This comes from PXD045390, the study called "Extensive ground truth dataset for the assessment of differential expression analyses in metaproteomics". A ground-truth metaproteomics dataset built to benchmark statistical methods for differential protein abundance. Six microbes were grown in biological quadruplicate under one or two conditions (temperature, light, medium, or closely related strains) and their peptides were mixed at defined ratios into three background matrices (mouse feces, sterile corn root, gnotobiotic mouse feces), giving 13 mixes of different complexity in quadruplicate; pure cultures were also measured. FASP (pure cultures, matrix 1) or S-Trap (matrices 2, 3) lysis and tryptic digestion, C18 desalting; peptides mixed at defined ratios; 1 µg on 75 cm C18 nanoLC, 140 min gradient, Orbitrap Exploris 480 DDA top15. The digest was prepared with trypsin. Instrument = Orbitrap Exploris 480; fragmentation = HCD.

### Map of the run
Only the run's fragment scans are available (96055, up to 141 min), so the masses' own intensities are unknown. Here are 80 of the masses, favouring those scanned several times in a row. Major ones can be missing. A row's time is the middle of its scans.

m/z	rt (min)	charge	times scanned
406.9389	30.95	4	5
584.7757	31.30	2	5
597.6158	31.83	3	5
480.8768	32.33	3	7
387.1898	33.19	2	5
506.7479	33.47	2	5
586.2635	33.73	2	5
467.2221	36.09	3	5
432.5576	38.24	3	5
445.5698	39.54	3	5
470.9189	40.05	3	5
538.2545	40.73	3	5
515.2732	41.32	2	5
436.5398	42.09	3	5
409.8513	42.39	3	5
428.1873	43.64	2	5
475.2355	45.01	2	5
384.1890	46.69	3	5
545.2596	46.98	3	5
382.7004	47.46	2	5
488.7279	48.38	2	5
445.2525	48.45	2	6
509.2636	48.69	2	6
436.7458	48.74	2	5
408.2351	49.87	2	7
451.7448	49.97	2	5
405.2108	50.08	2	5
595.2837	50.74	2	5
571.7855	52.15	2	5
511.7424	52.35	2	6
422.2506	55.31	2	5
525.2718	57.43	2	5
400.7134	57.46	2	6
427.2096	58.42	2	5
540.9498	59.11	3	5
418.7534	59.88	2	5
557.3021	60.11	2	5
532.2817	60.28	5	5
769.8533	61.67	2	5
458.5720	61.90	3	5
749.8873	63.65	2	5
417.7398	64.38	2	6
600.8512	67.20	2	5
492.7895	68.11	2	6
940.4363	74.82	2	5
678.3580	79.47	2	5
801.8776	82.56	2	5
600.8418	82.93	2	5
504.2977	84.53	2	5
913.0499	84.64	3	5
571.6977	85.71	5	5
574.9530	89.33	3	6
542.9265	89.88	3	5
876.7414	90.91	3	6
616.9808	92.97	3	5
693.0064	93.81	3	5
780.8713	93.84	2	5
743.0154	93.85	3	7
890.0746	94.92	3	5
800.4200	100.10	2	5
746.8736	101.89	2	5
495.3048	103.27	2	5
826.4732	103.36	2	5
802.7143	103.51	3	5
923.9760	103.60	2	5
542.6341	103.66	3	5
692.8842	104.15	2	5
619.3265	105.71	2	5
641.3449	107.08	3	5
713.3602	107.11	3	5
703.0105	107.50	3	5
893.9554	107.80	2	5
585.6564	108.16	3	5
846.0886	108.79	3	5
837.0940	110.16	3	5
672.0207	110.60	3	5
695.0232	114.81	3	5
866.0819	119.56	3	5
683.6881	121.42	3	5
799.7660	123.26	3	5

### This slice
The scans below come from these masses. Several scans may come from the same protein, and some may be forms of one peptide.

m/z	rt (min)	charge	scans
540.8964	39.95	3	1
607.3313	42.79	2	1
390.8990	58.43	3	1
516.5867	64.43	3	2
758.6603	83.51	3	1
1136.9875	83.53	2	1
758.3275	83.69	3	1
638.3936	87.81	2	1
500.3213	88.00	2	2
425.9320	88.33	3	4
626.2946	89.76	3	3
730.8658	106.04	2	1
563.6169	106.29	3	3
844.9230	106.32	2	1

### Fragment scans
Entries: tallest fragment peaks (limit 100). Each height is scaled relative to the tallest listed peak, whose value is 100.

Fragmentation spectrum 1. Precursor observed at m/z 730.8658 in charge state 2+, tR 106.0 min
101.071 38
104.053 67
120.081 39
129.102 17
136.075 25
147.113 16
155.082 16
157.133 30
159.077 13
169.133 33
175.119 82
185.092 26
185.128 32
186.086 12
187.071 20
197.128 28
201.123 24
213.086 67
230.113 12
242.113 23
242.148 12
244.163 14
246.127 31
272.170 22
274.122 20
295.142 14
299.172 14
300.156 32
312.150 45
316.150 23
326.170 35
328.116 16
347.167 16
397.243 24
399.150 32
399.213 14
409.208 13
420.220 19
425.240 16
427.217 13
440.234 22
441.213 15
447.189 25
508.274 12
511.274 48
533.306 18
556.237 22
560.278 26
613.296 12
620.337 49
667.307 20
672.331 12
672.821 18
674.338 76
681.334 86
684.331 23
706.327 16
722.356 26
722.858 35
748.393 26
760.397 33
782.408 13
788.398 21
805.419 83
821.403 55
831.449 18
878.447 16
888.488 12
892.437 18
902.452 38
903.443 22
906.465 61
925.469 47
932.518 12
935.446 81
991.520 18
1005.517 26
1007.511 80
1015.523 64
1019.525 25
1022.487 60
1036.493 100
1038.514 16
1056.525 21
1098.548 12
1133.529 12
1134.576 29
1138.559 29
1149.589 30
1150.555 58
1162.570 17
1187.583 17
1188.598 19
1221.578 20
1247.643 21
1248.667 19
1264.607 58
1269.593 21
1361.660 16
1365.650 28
Peptide call: VPDLTNFYAQHR (firm, 99%)
Peak assignments: 101.071: imm. Q, 120.081: imm. F, 136.075: imm. Y, 169.133: a2, 175.119: y1, 197.128: b2, 326.170: int PDL, 397.243: a4, 425.240: b4, 427.217: int PDLT, 440.234: y3, 508.274: b5-H2O, 511.274: y4, 672.331: y11-H2O++, 672.821: y11-NH3++, 674.338: y5, 681.334: y11++, 722.356: p-NH3++, 722.858: p-NH3++ 13C, 821.403: y6, 935.446: y7, 1036.493: y8, 1149.589: y9, 1264.607: y10, 1269.593: b11-NH3, 1361.660: y11

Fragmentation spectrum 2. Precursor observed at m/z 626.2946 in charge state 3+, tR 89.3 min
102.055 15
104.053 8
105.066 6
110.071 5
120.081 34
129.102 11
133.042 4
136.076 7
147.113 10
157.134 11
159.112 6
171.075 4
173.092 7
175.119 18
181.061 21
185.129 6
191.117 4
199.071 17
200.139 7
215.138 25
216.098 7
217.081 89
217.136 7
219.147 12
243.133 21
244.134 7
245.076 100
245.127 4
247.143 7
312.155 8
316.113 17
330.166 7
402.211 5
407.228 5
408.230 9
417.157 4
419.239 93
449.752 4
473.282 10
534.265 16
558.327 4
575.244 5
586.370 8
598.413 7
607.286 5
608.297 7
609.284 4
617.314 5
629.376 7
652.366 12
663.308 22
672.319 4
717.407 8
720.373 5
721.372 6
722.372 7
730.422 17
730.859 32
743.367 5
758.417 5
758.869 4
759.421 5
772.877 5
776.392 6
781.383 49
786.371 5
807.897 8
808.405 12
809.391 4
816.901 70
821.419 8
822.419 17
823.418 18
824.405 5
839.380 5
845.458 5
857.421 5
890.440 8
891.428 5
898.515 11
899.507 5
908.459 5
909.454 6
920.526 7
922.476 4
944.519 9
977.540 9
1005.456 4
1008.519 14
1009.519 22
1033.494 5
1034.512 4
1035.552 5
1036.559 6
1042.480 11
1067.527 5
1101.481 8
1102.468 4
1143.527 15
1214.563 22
Peptide call: DEATGERLDNLEDPFR (firm, 99%)
Peak assignments: 102.055: imm. E, 120.081: imm. F, 173.092: int AT, 175.119: y1, 217.081: a2, 245.076: b2, 245.127: int PF, 316.113: b3, 402.211: y3-NH3, 417.157: b4, 419.239: y3, 534.265: y4, 663.308: y5, 730.859: y12++, 776.392: y6, 781.383: y13++, 807.897: y14-H2O++, 808.405: y14-H2O++ 13C, 816.901: y14++, 890.440: y7, 1005.456: y8, 1101.481: b10, 1214.563: b11
Apparently also in the isolation window: LESVTLDM(+15.99)LGR/2 at m/z 625.32, with 243.133: b2, 330.166: b3, 607.286: y5, 720.373: y6, 821.419: y7

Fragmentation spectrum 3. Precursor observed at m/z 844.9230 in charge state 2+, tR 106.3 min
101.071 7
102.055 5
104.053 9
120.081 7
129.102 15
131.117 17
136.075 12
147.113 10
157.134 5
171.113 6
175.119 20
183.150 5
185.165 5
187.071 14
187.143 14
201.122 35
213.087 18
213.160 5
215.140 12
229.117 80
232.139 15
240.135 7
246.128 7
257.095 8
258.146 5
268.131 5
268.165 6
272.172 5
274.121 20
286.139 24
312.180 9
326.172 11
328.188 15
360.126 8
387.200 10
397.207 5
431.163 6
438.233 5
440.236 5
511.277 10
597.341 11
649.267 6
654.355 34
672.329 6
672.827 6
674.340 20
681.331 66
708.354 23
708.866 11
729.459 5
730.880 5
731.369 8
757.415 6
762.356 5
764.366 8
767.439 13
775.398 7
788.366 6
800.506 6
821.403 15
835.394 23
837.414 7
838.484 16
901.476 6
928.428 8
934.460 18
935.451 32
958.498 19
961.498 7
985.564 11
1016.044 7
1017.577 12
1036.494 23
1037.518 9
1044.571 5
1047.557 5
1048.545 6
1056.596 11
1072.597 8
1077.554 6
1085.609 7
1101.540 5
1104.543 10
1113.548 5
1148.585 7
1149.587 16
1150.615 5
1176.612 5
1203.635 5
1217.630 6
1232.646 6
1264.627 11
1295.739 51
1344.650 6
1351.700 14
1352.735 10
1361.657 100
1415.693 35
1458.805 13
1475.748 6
Against scan 1, the neutral mass is about 228.11 Da heavier. The peaks in common include scan 1's y5, y6, y7, y8, y9, y10, y11 and y11++.
Peptide call: DLVPDLTNFYAQHR (firm, 99%)
Peak assignments: 101.071: imm. Q, 120.081: imm. F, 136.075: imm. Y, 175.119: y1, 201.122: a2, 229.117: b2, 312.180: y2, 326.172: int PDL, 328.188: b3, 440.236: y3, 511.277: y4, 672.329: y11-H2O++, 672.827: y11-NH3++, 674.340: y5, 681.331: y11++, 730.880: y12++, 821.403: y6, 935.451: y7, 1036.494: y8, 1149.587: y9, 1264.627: y10, 1344.650: y11-NH3, 1361.657: y11
Apparently also in the isolation window: LC(+57.02)PDM(+15.99)AFAIGPLPDR/2 at m/z 844.91, with 274.121: b2, 387.200: y3, 597.341: y5, 654.355: y6, 767.439: y7, 838.484: y8

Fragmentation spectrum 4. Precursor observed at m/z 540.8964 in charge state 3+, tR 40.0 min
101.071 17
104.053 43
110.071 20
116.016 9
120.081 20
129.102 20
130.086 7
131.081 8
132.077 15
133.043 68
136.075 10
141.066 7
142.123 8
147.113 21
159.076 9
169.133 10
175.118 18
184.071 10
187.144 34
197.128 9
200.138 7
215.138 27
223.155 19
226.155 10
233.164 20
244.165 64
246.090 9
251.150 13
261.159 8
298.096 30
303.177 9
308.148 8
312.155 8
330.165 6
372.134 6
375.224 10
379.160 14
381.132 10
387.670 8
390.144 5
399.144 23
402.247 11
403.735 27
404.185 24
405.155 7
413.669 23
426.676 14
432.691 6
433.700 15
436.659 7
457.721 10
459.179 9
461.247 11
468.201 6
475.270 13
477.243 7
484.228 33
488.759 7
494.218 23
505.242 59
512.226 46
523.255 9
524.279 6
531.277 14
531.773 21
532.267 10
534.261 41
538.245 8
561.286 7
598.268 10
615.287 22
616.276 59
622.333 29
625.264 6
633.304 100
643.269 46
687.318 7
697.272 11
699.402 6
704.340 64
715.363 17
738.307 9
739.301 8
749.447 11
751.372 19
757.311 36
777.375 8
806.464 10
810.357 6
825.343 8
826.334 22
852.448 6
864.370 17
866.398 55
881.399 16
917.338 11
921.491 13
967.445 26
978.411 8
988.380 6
Peptide call: C(+57.02)HTIMNC(+57.02)AQTC(+57.02)PK (firm, 99%)
Peak assignments: 101.071: imm. Q, 104.053: imm. M, 110.071: imm. H, 129.102: y1-H2O, 130.086: y1-NH3, 133.043: a1, 147.113: y1, 187.144: int TI-CO, 197.128: int TI-H2O, 215.138: int TI, 226.155: y2-H2O, 244.165: y2, 246.090: int MN, 298.096: b2, 308.148: y5-H2O++, 372.134: int QTC(+57.02)-H2O, 379.160: b6++, 381.132: b3-H2O, 390.144: int QTC(+57.02), 399.144: b3, 432.691: y7++, 459.179: b7++, 494.218: b4-H2O, 505.242: y4, 512.226: b4, 615.287: y5-H2O, 616.276: y5-NH3, 625.264: b5-H2O, 633.304: y5, 643.269: b5, 687.318: y6-NH3, 704.340: y6, 739.301: b6-H2O, 757.311: b6, 864.370: y7, 917.338: b7, 978.411: y8, 988.380: b8
Apparently also in the isolation window: GTDGPLHVQR/2 at m/z 540.28, with 159.076: b2, 175.118: y1, 303.177: y2, 402.247: y3, 749.447: y6, 806.464: y7, 921.491: y8

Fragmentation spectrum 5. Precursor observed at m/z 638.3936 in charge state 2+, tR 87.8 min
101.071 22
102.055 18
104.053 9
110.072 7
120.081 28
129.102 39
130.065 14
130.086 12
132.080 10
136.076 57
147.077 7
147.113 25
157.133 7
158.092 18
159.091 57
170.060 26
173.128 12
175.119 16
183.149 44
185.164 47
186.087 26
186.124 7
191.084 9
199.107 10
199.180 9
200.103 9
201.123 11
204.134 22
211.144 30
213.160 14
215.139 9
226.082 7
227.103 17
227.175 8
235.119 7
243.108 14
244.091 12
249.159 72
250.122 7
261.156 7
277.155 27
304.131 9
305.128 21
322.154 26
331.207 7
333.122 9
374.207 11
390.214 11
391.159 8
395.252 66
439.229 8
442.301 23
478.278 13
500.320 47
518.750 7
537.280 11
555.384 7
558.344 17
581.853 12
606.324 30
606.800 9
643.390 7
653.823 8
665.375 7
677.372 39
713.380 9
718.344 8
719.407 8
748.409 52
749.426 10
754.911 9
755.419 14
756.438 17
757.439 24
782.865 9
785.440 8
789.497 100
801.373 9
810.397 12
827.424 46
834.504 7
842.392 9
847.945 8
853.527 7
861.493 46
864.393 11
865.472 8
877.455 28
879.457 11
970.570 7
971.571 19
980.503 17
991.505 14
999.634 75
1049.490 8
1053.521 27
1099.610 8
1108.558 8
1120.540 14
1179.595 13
Peptide call: IYPLPHLPVVK (firm, 99%)
Peak assignments: 110.072: imm. H, 129.102: y1-H2O, 130.086: y1-NH3, 136.076: imm. Y, 147.113: y1, 249.159: a2, 277.155: b2, 374.207: b3, 395.252: y7++, 442.301: y4, 500.320: y9++, 555.384: y5, 581.853: y10++, 643.390: int PHLPVV, 789.497: y7, 999.634: y9
Apparently also in the isolation window: WYEESVENPDKFWGK/3 at m/z 638.63, with 204.134: y2, 390.214: y3, 537.280: y4, 665.375: y5, 877.455: y7, 1120.540: y9

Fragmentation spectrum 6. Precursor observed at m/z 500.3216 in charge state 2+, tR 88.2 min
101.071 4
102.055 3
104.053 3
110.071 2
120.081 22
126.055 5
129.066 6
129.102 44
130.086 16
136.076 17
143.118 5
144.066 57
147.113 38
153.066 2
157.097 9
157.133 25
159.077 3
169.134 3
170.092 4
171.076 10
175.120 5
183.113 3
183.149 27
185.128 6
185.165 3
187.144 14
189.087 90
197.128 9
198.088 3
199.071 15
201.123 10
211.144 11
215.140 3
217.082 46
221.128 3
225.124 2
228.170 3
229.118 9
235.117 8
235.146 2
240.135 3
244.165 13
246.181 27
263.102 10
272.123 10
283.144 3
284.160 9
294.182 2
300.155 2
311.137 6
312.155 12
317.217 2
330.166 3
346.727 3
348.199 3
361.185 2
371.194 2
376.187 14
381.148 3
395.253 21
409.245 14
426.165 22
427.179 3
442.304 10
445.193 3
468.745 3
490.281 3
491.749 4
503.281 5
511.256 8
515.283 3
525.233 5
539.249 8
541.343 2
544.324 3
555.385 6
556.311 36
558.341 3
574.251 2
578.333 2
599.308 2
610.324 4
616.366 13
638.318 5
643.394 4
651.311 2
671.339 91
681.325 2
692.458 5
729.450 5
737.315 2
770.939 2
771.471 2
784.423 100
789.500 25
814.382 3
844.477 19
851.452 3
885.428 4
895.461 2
Compared with scan 5, this peptide measures about 276.14 Da lighter. Shared peaks include scan 5's y1, y4, y5, y7 and y7++.
Peptide call: PLPHLPVVK (firm, 99%)
Peak assignments: 110.071: imm. H, 129.102: y1-H2O, 130.086: y1-NH3, 147.113: y1, 183.149: a2, 211.144: b2, 228.170: y2-H2O, 246.181: y2, 346.727: y6++, 395.253: y7++, 442.304: y4, 555.385: y5, 558.341: b5, 789.500: y7

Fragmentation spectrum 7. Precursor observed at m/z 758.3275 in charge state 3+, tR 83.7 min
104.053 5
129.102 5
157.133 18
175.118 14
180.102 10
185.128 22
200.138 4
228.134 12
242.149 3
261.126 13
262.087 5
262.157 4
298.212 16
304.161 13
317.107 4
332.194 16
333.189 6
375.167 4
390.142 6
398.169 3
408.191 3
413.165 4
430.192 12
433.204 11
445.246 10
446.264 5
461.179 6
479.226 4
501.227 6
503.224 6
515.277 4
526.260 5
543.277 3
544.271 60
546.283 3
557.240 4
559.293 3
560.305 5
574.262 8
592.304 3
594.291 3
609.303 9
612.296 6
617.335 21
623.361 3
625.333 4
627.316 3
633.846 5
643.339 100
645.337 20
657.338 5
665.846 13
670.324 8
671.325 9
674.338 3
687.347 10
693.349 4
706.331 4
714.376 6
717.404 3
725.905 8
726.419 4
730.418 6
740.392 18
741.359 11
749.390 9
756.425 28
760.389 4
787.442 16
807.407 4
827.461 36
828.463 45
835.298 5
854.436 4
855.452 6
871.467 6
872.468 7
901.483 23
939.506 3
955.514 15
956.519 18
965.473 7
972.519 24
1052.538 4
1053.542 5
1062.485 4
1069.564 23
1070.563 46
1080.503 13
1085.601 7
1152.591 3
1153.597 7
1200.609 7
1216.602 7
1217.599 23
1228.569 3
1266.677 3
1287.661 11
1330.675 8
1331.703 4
Peptide call: EGIC(+57.02)GSC(+57.02)AMNIDGTNTLAC(+57.02)TK (good, 90%)
Peak assignments: 104.053: imm. M, 129.102: y1-H2O, 408.191: y3, 479.226: y4, 592.304: y5, 693.349: y6, 807.407: y7, 835.298: b8, 965.473: y9, 1062.485: y10-H2O, 1080.503: y10
Apparently also in the isolation window: AIIM(+15.99)NQALPIEER/2 at m/z 757.40, with 175.118: y1, 185.128: b2, 298.212: b3, 304.161: y2, 433.204: y3, 445.246: b4, 559.293: b5, 643.339: y5, 687.347: b6, 756.425: y6, 827.461: y7, 871.467: b8, 955.514: y8, 1069.564: y9, 1216.602: y10

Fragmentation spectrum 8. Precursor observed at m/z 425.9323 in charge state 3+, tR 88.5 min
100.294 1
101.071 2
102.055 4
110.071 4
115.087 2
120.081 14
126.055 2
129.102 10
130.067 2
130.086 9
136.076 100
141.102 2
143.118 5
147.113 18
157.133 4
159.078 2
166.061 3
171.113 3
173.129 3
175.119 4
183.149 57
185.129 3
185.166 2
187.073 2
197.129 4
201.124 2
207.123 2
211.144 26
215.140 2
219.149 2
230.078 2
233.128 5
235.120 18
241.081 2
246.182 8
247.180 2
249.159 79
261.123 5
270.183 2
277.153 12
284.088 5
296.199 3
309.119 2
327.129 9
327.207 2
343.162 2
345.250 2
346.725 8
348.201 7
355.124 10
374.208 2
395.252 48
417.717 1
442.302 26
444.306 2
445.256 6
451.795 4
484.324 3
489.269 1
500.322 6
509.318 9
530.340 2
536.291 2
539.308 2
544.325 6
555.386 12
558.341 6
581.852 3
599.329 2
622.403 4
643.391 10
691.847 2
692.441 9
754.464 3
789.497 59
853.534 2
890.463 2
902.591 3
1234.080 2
Same neutral mass as scan 5, at another charge. Shared peaks include that scan's b3, y1, y4, y5, y7, y7++, y9++ and y10++.
Peptide call: IYPLPHLPVVK (firm, 99%)
Peak assignments: 110.071: imm. H, 129.102: y1-H2O, 130.086: y1-NH3, 136.076: imm. Y, 147.113: y1, 173.129: y3++, 183.149: int PL-CO, 197.129: int PV, 207.123: int PH-CO, 211.144: int PL, 233.128: int YP-CO, 235.120: int PH, 246.182: y2, 249.159: a2, 261.123: int YP, 277.153: b2, 296.199: int PVV, 345.250: y3, 346.725: y6++, 348.201: int LPH, 374.208: b3, 395.252: y7++, 442.302: y4, 445.256: int PLPH, 451.795: y8++, 500.322: y9++, 544.325: int PHLPV, 555.386: y5, 558.341: int PLPHL, 581.852: y10++, 643.391: int PHLPVV, 692.441: y6, 789.497: y7, 902.591: y8

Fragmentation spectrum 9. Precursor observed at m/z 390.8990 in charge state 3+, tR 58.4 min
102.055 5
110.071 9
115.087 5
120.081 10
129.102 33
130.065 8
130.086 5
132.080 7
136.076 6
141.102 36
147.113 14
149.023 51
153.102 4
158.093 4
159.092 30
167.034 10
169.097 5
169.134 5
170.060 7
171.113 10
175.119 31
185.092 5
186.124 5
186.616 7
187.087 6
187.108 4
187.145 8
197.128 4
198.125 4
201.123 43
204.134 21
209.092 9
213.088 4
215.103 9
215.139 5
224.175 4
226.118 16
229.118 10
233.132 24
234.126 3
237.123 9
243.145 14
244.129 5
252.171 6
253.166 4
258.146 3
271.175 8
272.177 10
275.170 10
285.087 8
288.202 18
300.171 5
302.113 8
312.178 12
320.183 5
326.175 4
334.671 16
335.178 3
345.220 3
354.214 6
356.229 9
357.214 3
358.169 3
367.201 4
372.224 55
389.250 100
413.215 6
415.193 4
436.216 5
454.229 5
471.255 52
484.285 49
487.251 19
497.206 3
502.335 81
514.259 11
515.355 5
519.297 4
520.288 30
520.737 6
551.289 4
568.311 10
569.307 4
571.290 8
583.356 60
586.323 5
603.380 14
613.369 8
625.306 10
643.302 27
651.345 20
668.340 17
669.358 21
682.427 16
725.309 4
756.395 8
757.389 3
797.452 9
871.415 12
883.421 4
Peptide call: NKIDPTLTLR (firm, 99%)
Peak assignments: 158.093: y1-NH3, 175.119: y1, 186.124: y3-H2O++, 186.616: y3-NH3++, 226.118: b2-NH3, 243.145: b2, 271.175: y2-NH3, 288.202: y2, 326.175: b6-H2O++, 335.178: b6++, 356.229: b3, 357.214: int KID, 372.224: y3-NH3, 389.250: y3, 454.229: b4-NH3, 471.255: b4, 502.335: y4, 568.311: b5, 603.380: y5, 651.345: b6-H2O, 669.358: b6, 682.427: y6-H2O, 797.452: y7-H2O
Apparently also in the isolation window: IRVDVVDPAGK/3 at m/z 390.23, with 147.113: y1, 204.134: y2, 275.170: y3, 484.285: b4, 487.251: y5, 583.356: b5, 586.323: y6

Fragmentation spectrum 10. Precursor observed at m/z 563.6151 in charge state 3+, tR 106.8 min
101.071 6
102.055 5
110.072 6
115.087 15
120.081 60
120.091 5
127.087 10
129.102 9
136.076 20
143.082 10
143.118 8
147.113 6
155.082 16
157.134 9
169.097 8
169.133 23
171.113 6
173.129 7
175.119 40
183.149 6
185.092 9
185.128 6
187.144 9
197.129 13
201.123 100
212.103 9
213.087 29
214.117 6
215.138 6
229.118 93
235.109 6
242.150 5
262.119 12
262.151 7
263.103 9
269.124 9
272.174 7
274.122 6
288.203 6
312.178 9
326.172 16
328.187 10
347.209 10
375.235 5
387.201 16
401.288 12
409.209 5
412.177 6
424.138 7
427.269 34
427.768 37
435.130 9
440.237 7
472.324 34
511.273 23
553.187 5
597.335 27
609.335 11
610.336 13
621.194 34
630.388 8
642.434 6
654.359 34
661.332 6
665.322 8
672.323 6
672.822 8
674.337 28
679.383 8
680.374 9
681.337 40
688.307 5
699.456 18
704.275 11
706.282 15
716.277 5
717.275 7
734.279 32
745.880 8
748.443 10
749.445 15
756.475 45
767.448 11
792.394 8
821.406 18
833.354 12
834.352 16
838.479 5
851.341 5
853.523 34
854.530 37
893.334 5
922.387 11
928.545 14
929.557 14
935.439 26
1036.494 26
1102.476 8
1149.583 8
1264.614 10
The same neutral mass as scan 3, in a different charge state. Shared peaks include scan 3's y4, y5, y6, y7, y8, y9, y10 and y11++.
Peptide call: DLVPDLTNFYAQHR (firm, 99%)
Peak assignments: 101.071: imm. Q, 110.072: imm. H, 120.081: imm. F, 136.076: imm. Y, 175.119: y1, 201.123: a2, 229.118: b2, 312.178: y2, 326.172: int PDL, 328.187: b3, 440.237: y3, 511.273: y4, 672.323: y11-H2O++, 672.822: y11-NH3++, 674.337: y5, 681.337: y11++, 821.406: y6, 935.439: y7, 1036.494: y8, 1149.583: y9, 1264.614: y10
Apparently also in the isolation window: LC(+57.02)PDM(+15.99)AFAIGPLPDR/3 at m/z 563.61, with 274.122: b2, 387.201: y3, 597.335: y5, 654.359: y6, 704.275: b6, 838.479: y8, 851.341: b7

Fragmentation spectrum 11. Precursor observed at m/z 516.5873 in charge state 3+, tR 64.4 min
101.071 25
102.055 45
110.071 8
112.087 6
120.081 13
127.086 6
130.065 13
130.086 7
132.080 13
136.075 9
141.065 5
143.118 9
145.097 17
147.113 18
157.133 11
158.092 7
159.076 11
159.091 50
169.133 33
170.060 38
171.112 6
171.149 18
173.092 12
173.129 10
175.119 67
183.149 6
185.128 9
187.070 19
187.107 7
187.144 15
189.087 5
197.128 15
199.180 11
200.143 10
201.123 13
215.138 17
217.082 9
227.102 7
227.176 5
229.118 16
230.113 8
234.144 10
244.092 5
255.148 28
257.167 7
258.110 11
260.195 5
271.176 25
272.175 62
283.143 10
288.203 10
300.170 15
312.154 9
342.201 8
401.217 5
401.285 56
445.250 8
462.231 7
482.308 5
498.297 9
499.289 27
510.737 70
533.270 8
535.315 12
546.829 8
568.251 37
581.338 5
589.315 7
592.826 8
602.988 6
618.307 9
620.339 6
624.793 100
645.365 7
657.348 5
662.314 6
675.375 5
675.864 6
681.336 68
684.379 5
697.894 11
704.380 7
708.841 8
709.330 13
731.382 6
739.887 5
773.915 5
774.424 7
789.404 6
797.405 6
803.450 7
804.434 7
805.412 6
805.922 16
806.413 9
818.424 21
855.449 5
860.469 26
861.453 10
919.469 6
Peptide call: WLIDSRDEATGER (firm, 99%)
Peak assignments: 102.055: imm. E, 112.087: imm. R-NH3, 158.092: y1-NH3, 159.091: imm. W, 175.119: y1, 230.113: int ATG, 272.175: a2, 300.170: b2, 342.201: int LID, 462.231: y4, 510.737: y9++, 533.270: y5, 568.251: y10++, 624.793: y11++, 662.314: y6, 681.336: y12++

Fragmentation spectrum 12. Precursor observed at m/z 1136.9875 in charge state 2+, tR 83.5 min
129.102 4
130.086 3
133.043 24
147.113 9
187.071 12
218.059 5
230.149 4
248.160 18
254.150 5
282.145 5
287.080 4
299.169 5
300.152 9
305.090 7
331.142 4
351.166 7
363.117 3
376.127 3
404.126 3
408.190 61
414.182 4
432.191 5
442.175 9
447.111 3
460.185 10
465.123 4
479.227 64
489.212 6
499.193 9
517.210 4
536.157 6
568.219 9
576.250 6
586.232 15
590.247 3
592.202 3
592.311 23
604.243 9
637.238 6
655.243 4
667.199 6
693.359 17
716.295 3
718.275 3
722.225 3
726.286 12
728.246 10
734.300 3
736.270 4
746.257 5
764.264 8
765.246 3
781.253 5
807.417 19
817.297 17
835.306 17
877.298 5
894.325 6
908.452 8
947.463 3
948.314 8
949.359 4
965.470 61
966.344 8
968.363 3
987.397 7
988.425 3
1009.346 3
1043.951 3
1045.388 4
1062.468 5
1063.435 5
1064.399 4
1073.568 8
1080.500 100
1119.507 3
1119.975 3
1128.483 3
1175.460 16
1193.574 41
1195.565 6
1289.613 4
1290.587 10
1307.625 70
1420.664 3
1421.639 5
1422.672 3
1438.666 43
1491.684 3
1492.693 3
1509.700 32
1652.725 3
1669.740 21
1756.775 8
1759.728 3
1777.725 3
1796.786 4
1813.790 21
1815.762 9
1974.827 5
Same neutral mass as scan 7, at another charge and at about the same time. Recurring here: scan 7's b8, y3, y4, y5, y6, y9 and y10.
Peptide call: EGIC(+57.02)GSC(+57.02)AMNIDGTNTLAC(+57.02)TK (firm, 99%)
Peak assignments: 129.102: y1-H2O, 130.086: y1-NH3, 133.043: imm. C(cam), 147.113: y1, 187.071: b2, 218.059: int C(+57.02)G, 230.149: y2-H2O, 248.160: y2, 282.145: b3-H2O, 287.080: int C(+57.02)GS-H2O, 300.152: b3, 305.090: int C(+57.02)GS, 331.142: int GIC(+57.02), 363.117: int C(+57.02)AM, 376.127: int GSC(+57.02)A, 408.190: y3, 432.191: a4, 442.175: b4-H2O, 460.185: b4, 465.123: int C(+57.02)GSC(+57.02), 479.227: y4, 489.212: a5, 499.193: b5-H2O, 517.210: b5, 586.232: b6-H2O, 592.311: y5, 604.243: b6, 693.359: y6, 736.270: a7, 746.257: b7-H2O, 764.264: b7, 817.297: b8-H2O, 835.306: b8, 908.452: y8, 947.463: y9-H2O, 965.470: y9, 966.344: b9, 1043.951: y19++, 1080.500: y10, 1128.483: p-NH3++, 1175.460: b11-H2O, 1193.574: y11, 1289.613: y12-H2O, 1290.587: y12-NH3, 1307.625: y12, 1420.664: y13-H2O, 1421.639: y13-NH3, 1438.666: y13, 1491.684: y14-H2O, 1492.693: y14-H2O 13C, 1509.700: y14, 1669.740: y15, 1756.775: y16, 1777.725: b17-NH3, 1813.790: y17

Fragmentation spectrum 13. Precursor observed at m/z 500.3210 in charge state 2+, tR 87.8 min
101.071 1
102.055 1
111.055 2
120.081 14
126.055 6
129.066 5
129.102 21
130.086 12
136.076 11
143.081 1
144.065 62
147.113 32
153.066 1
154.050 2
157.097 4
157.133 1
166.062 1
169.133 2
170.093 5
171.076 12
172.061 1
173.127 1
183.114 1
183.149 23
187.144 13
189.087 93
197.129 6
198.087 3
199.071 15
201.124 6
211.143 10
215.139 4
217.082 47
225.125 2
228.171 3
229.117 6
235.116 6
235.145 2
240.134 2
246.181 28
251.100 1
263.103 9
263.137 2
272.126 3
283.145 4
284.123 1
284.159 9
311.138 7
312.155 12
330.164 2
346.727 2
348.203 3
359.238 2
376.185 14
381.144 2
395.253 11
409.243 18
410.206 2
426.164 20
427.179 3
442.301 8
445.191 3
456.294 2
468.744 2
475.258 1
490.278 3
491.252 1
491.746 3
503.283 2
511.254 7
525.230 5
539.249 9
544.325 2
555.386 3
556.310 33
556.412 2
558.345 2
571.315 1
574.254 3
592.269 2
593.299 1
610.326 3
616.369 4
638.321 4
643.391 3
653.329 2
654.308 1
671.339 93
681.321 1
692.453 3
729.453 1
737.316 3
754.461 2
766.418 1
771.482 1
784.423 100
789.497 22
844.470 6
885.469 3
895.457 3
Same precursor as scan 6 and at about the same time. The peaks in common include that scan's b5, y1, y2, y4, y5, y6++, y7 and y7++.
Peptide call: PLPHLPVVK (firm, 99%)
Peak assignments: 129.102: y1-H2O, 130.086: y1-NH3, 147.113: y1, 183.149: a2, 211.143: b2, 228.171: y2-H2O, 246.181: y2, 346.727: y6++, 395.253: y7++, 442.301: y4, 555.386: y5, 558.345: b5, 692.453: y6, 754.461: b7, 789.497: y7

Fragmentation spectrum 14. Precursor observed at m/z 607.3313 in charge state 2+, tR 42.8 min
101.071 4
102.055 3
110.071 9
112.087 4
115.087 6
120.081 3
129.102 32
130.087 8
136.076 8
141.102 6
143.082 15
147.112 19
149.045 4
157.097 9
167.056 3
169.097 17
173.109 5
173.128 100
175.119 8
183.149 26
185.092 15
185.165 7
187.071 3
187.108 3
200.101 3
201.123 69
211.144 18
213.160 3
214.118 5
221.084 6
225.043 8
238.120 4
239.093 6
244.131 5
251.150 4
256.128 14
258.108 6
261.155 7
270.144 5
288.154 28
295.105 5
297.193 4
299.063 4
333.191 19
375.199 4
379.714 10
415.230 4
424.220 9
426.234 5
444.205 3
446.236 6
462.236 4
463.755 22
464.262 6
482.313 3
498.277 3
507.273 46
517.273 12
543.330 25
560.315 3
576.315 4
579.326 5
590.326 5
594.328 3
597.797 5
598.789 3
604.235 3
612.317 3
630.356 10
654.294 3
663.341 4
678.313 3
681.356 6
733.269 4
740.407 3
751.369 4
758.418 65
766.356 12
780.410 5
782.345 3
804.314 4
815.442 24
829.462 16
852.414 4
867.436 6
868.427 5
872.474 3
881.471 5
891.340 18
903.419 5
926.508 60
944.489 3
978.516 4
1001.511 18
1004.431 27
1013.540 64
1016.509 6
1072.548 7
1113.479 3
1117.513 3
Peptide call: TVSPAPAKEWK (firm, 99%)
Peak assignments: 102.055: imm. E, 129.102: y1-H2O, 130.087: y1-NH3, 141.102: int PA-CO, 147.112: y1, 157.097: int SP-CO, 169.097: int PA, 173.128: a2, 185.092: int SP, 187.108: int VS, 201.123: b2, 238.120: int SPA-H2O, 256.128: int SPA, 270.144: b3-H2O, 288.154: b3, 297.193: int PAK, 333.191: y2, 379.714: y6++, 415.230: y7++, 426.234: int PAKE, 462.236: y3, 463.755: y8++, 507.273: y9++, 590.326: y4, 594.328: int PAPAKE, 612.317: int PAKEW, 740.407: y6-H2O, 758.418: y6, 829.462: y7, 881.471: b9, 926.508: y8, 1013.540: y9
Apparently also in the isolation window: AAAGEGQIAAAER/2 at m/z 607.81, with 143.082: b2, 175.119: y1, 214.118: b3, 375.199: y3, 446.236: y4, 517.273: y5, 630.356: y6

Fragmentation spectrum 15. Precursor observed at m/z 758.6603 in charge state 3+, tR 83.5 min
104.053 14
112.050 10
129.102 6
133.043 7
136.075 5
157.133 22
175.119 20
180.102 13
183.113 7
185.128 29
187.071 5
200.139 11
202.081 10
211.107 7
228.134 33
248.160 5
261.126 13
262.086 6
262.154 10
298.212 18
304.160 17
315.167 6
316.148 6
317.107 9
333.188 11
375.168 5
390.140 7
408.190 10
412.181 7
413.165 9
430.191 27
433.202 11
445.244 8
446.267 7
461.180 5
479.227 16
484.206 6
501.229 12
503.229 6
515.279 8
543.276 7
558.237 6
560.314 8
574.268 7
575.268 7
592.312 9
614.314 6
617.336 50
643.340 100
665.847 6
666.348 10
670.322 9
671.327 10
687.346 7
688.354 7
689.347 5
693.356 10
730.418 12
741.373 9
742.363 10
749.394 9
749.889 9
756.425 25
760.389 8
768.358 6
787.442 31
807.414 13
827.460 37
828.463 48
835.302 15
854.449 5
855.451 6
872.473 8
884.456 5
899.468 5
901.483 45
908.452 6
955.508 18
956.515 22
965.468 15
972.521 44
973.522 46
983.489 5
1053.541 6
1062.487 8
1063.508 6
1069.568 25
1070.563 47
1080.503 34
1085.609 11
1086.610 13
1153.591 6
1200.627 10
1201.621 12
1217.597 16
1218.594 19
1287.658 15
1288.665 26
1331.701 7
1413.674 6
Peptide call: EGIC(+57.02)GSC(+57.02)AMNIDGTNTLAC(+57.02)TK isolated at M+1 (good, 85%)
Peak assignments: 104.053: imm. M, 129.102: y1-H2O, 133.043: imm. C(cam), 187.071: b2, 248.160: y2, 408.190: y3, 479.227: y4, 592.312: y5, 693.356: y6, 807.414: y7, 835.302: b8, 908.452: y8, 965.468: y9, 1062.487: y10-H2O, 1080.503: y10

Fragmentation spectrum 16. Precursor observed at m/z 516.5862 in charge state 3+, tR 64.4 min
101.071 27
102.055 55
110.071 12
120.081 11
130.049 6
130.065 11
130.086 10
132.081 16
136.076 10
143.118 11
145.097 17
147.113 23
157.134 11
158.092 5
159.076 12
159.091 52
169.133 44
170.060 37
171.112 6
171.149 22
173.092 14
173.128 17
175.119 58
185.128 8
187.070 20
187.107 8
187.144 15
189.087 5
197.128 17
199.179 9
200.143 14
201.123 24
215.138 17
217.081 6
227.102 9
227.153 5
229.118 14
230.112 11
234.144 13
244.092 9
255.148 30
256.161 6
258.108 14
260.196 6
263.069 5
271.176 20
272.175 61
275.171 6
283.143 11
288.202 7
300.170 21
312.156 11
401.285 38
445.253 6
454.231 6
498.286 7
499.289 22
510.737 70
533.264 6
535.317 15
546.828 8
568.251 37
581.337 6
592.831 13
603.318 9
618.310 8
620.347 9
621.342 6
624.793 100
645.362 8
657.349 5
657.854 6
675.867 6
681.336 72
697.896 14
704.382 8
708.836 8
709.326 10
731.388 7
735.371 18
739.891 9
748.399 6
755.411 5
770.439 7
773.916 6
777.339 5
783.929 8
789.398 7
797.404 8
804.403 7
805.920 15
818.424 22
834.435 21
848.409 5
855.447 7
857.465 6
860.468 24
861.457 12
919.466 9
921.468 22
The same precursor as scan 11 and at about the same time. Recurring here: that scan's b2, y1, y5, y9++, y10++, y11++ and y12++.
Peptide call: WLIDSRDEATGER (firm, 99%)
Peak assignments: 102.055: imm. E, 158.092: y1-NH3, 159.091: imm. W, 175.119: y1, 230.112: int ATG, 272.175: a2, 300.170: b2, 510.737: y9++, 533.264: y5, 568.251: y10++, 624.793: y11++, 681.336: y12++, 777.339: y7

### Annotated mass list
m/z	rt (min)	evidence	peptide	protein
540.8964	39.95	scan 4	C(+57.02)HTIMNC(+57.02)AQTC(+57.02)PK	sdhB
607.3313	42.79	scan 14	TVSPAPAKEWK	sdhB
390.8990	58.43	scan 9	NKIDPTLTLR	sdhB
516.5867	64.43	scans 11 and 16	WLIDSRDEATGER	sdhB
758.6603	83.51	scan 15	EGIC(+57.02)GSC(+57.02)AMNIDGTNTLAC(+57.02)TK isolated at M+1	sdhB
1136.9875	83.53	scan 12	EGIC(+57.02)GSC(+57.02)AMNIDGTNTLAC(+57.02)TK	sdhB
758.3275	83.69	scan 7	EGIC(+57.02)GSC(+57.02)AMNIDGTNTLAC(+57.02)TK	sdhB
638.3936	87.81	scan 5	IYPLPHLPVVK	sdhB
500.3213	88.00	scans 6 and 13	PLPHLPVVK	sdhB
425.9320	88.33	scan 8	IYPLPHLPVVK	sdhB
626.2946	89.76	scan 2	DEATGERLDNLEDPFR	sdhB
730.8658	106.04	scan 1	VPDLTNFYAQHR	sdhB
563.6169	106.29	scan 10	DLVPDLTNFYAQHR	sdhB
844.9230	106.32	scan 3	DLVPDLTNFYAQHR	sdhB

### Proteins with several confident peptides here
- Scans 1, 2, 3, 4, 5, 6, 7, 8, 9, 10, 11, 12, 13, 14, 15 and 16: 10 peptides of Succinate dehydrogenase iron-sulfur subunit (sdhB, Q1MAV6, Rhizobium johnstonii). These scans cover residues 68-77, 82-102, 113-137, 145-155, 202-223 and 227-239 of its 259 residues.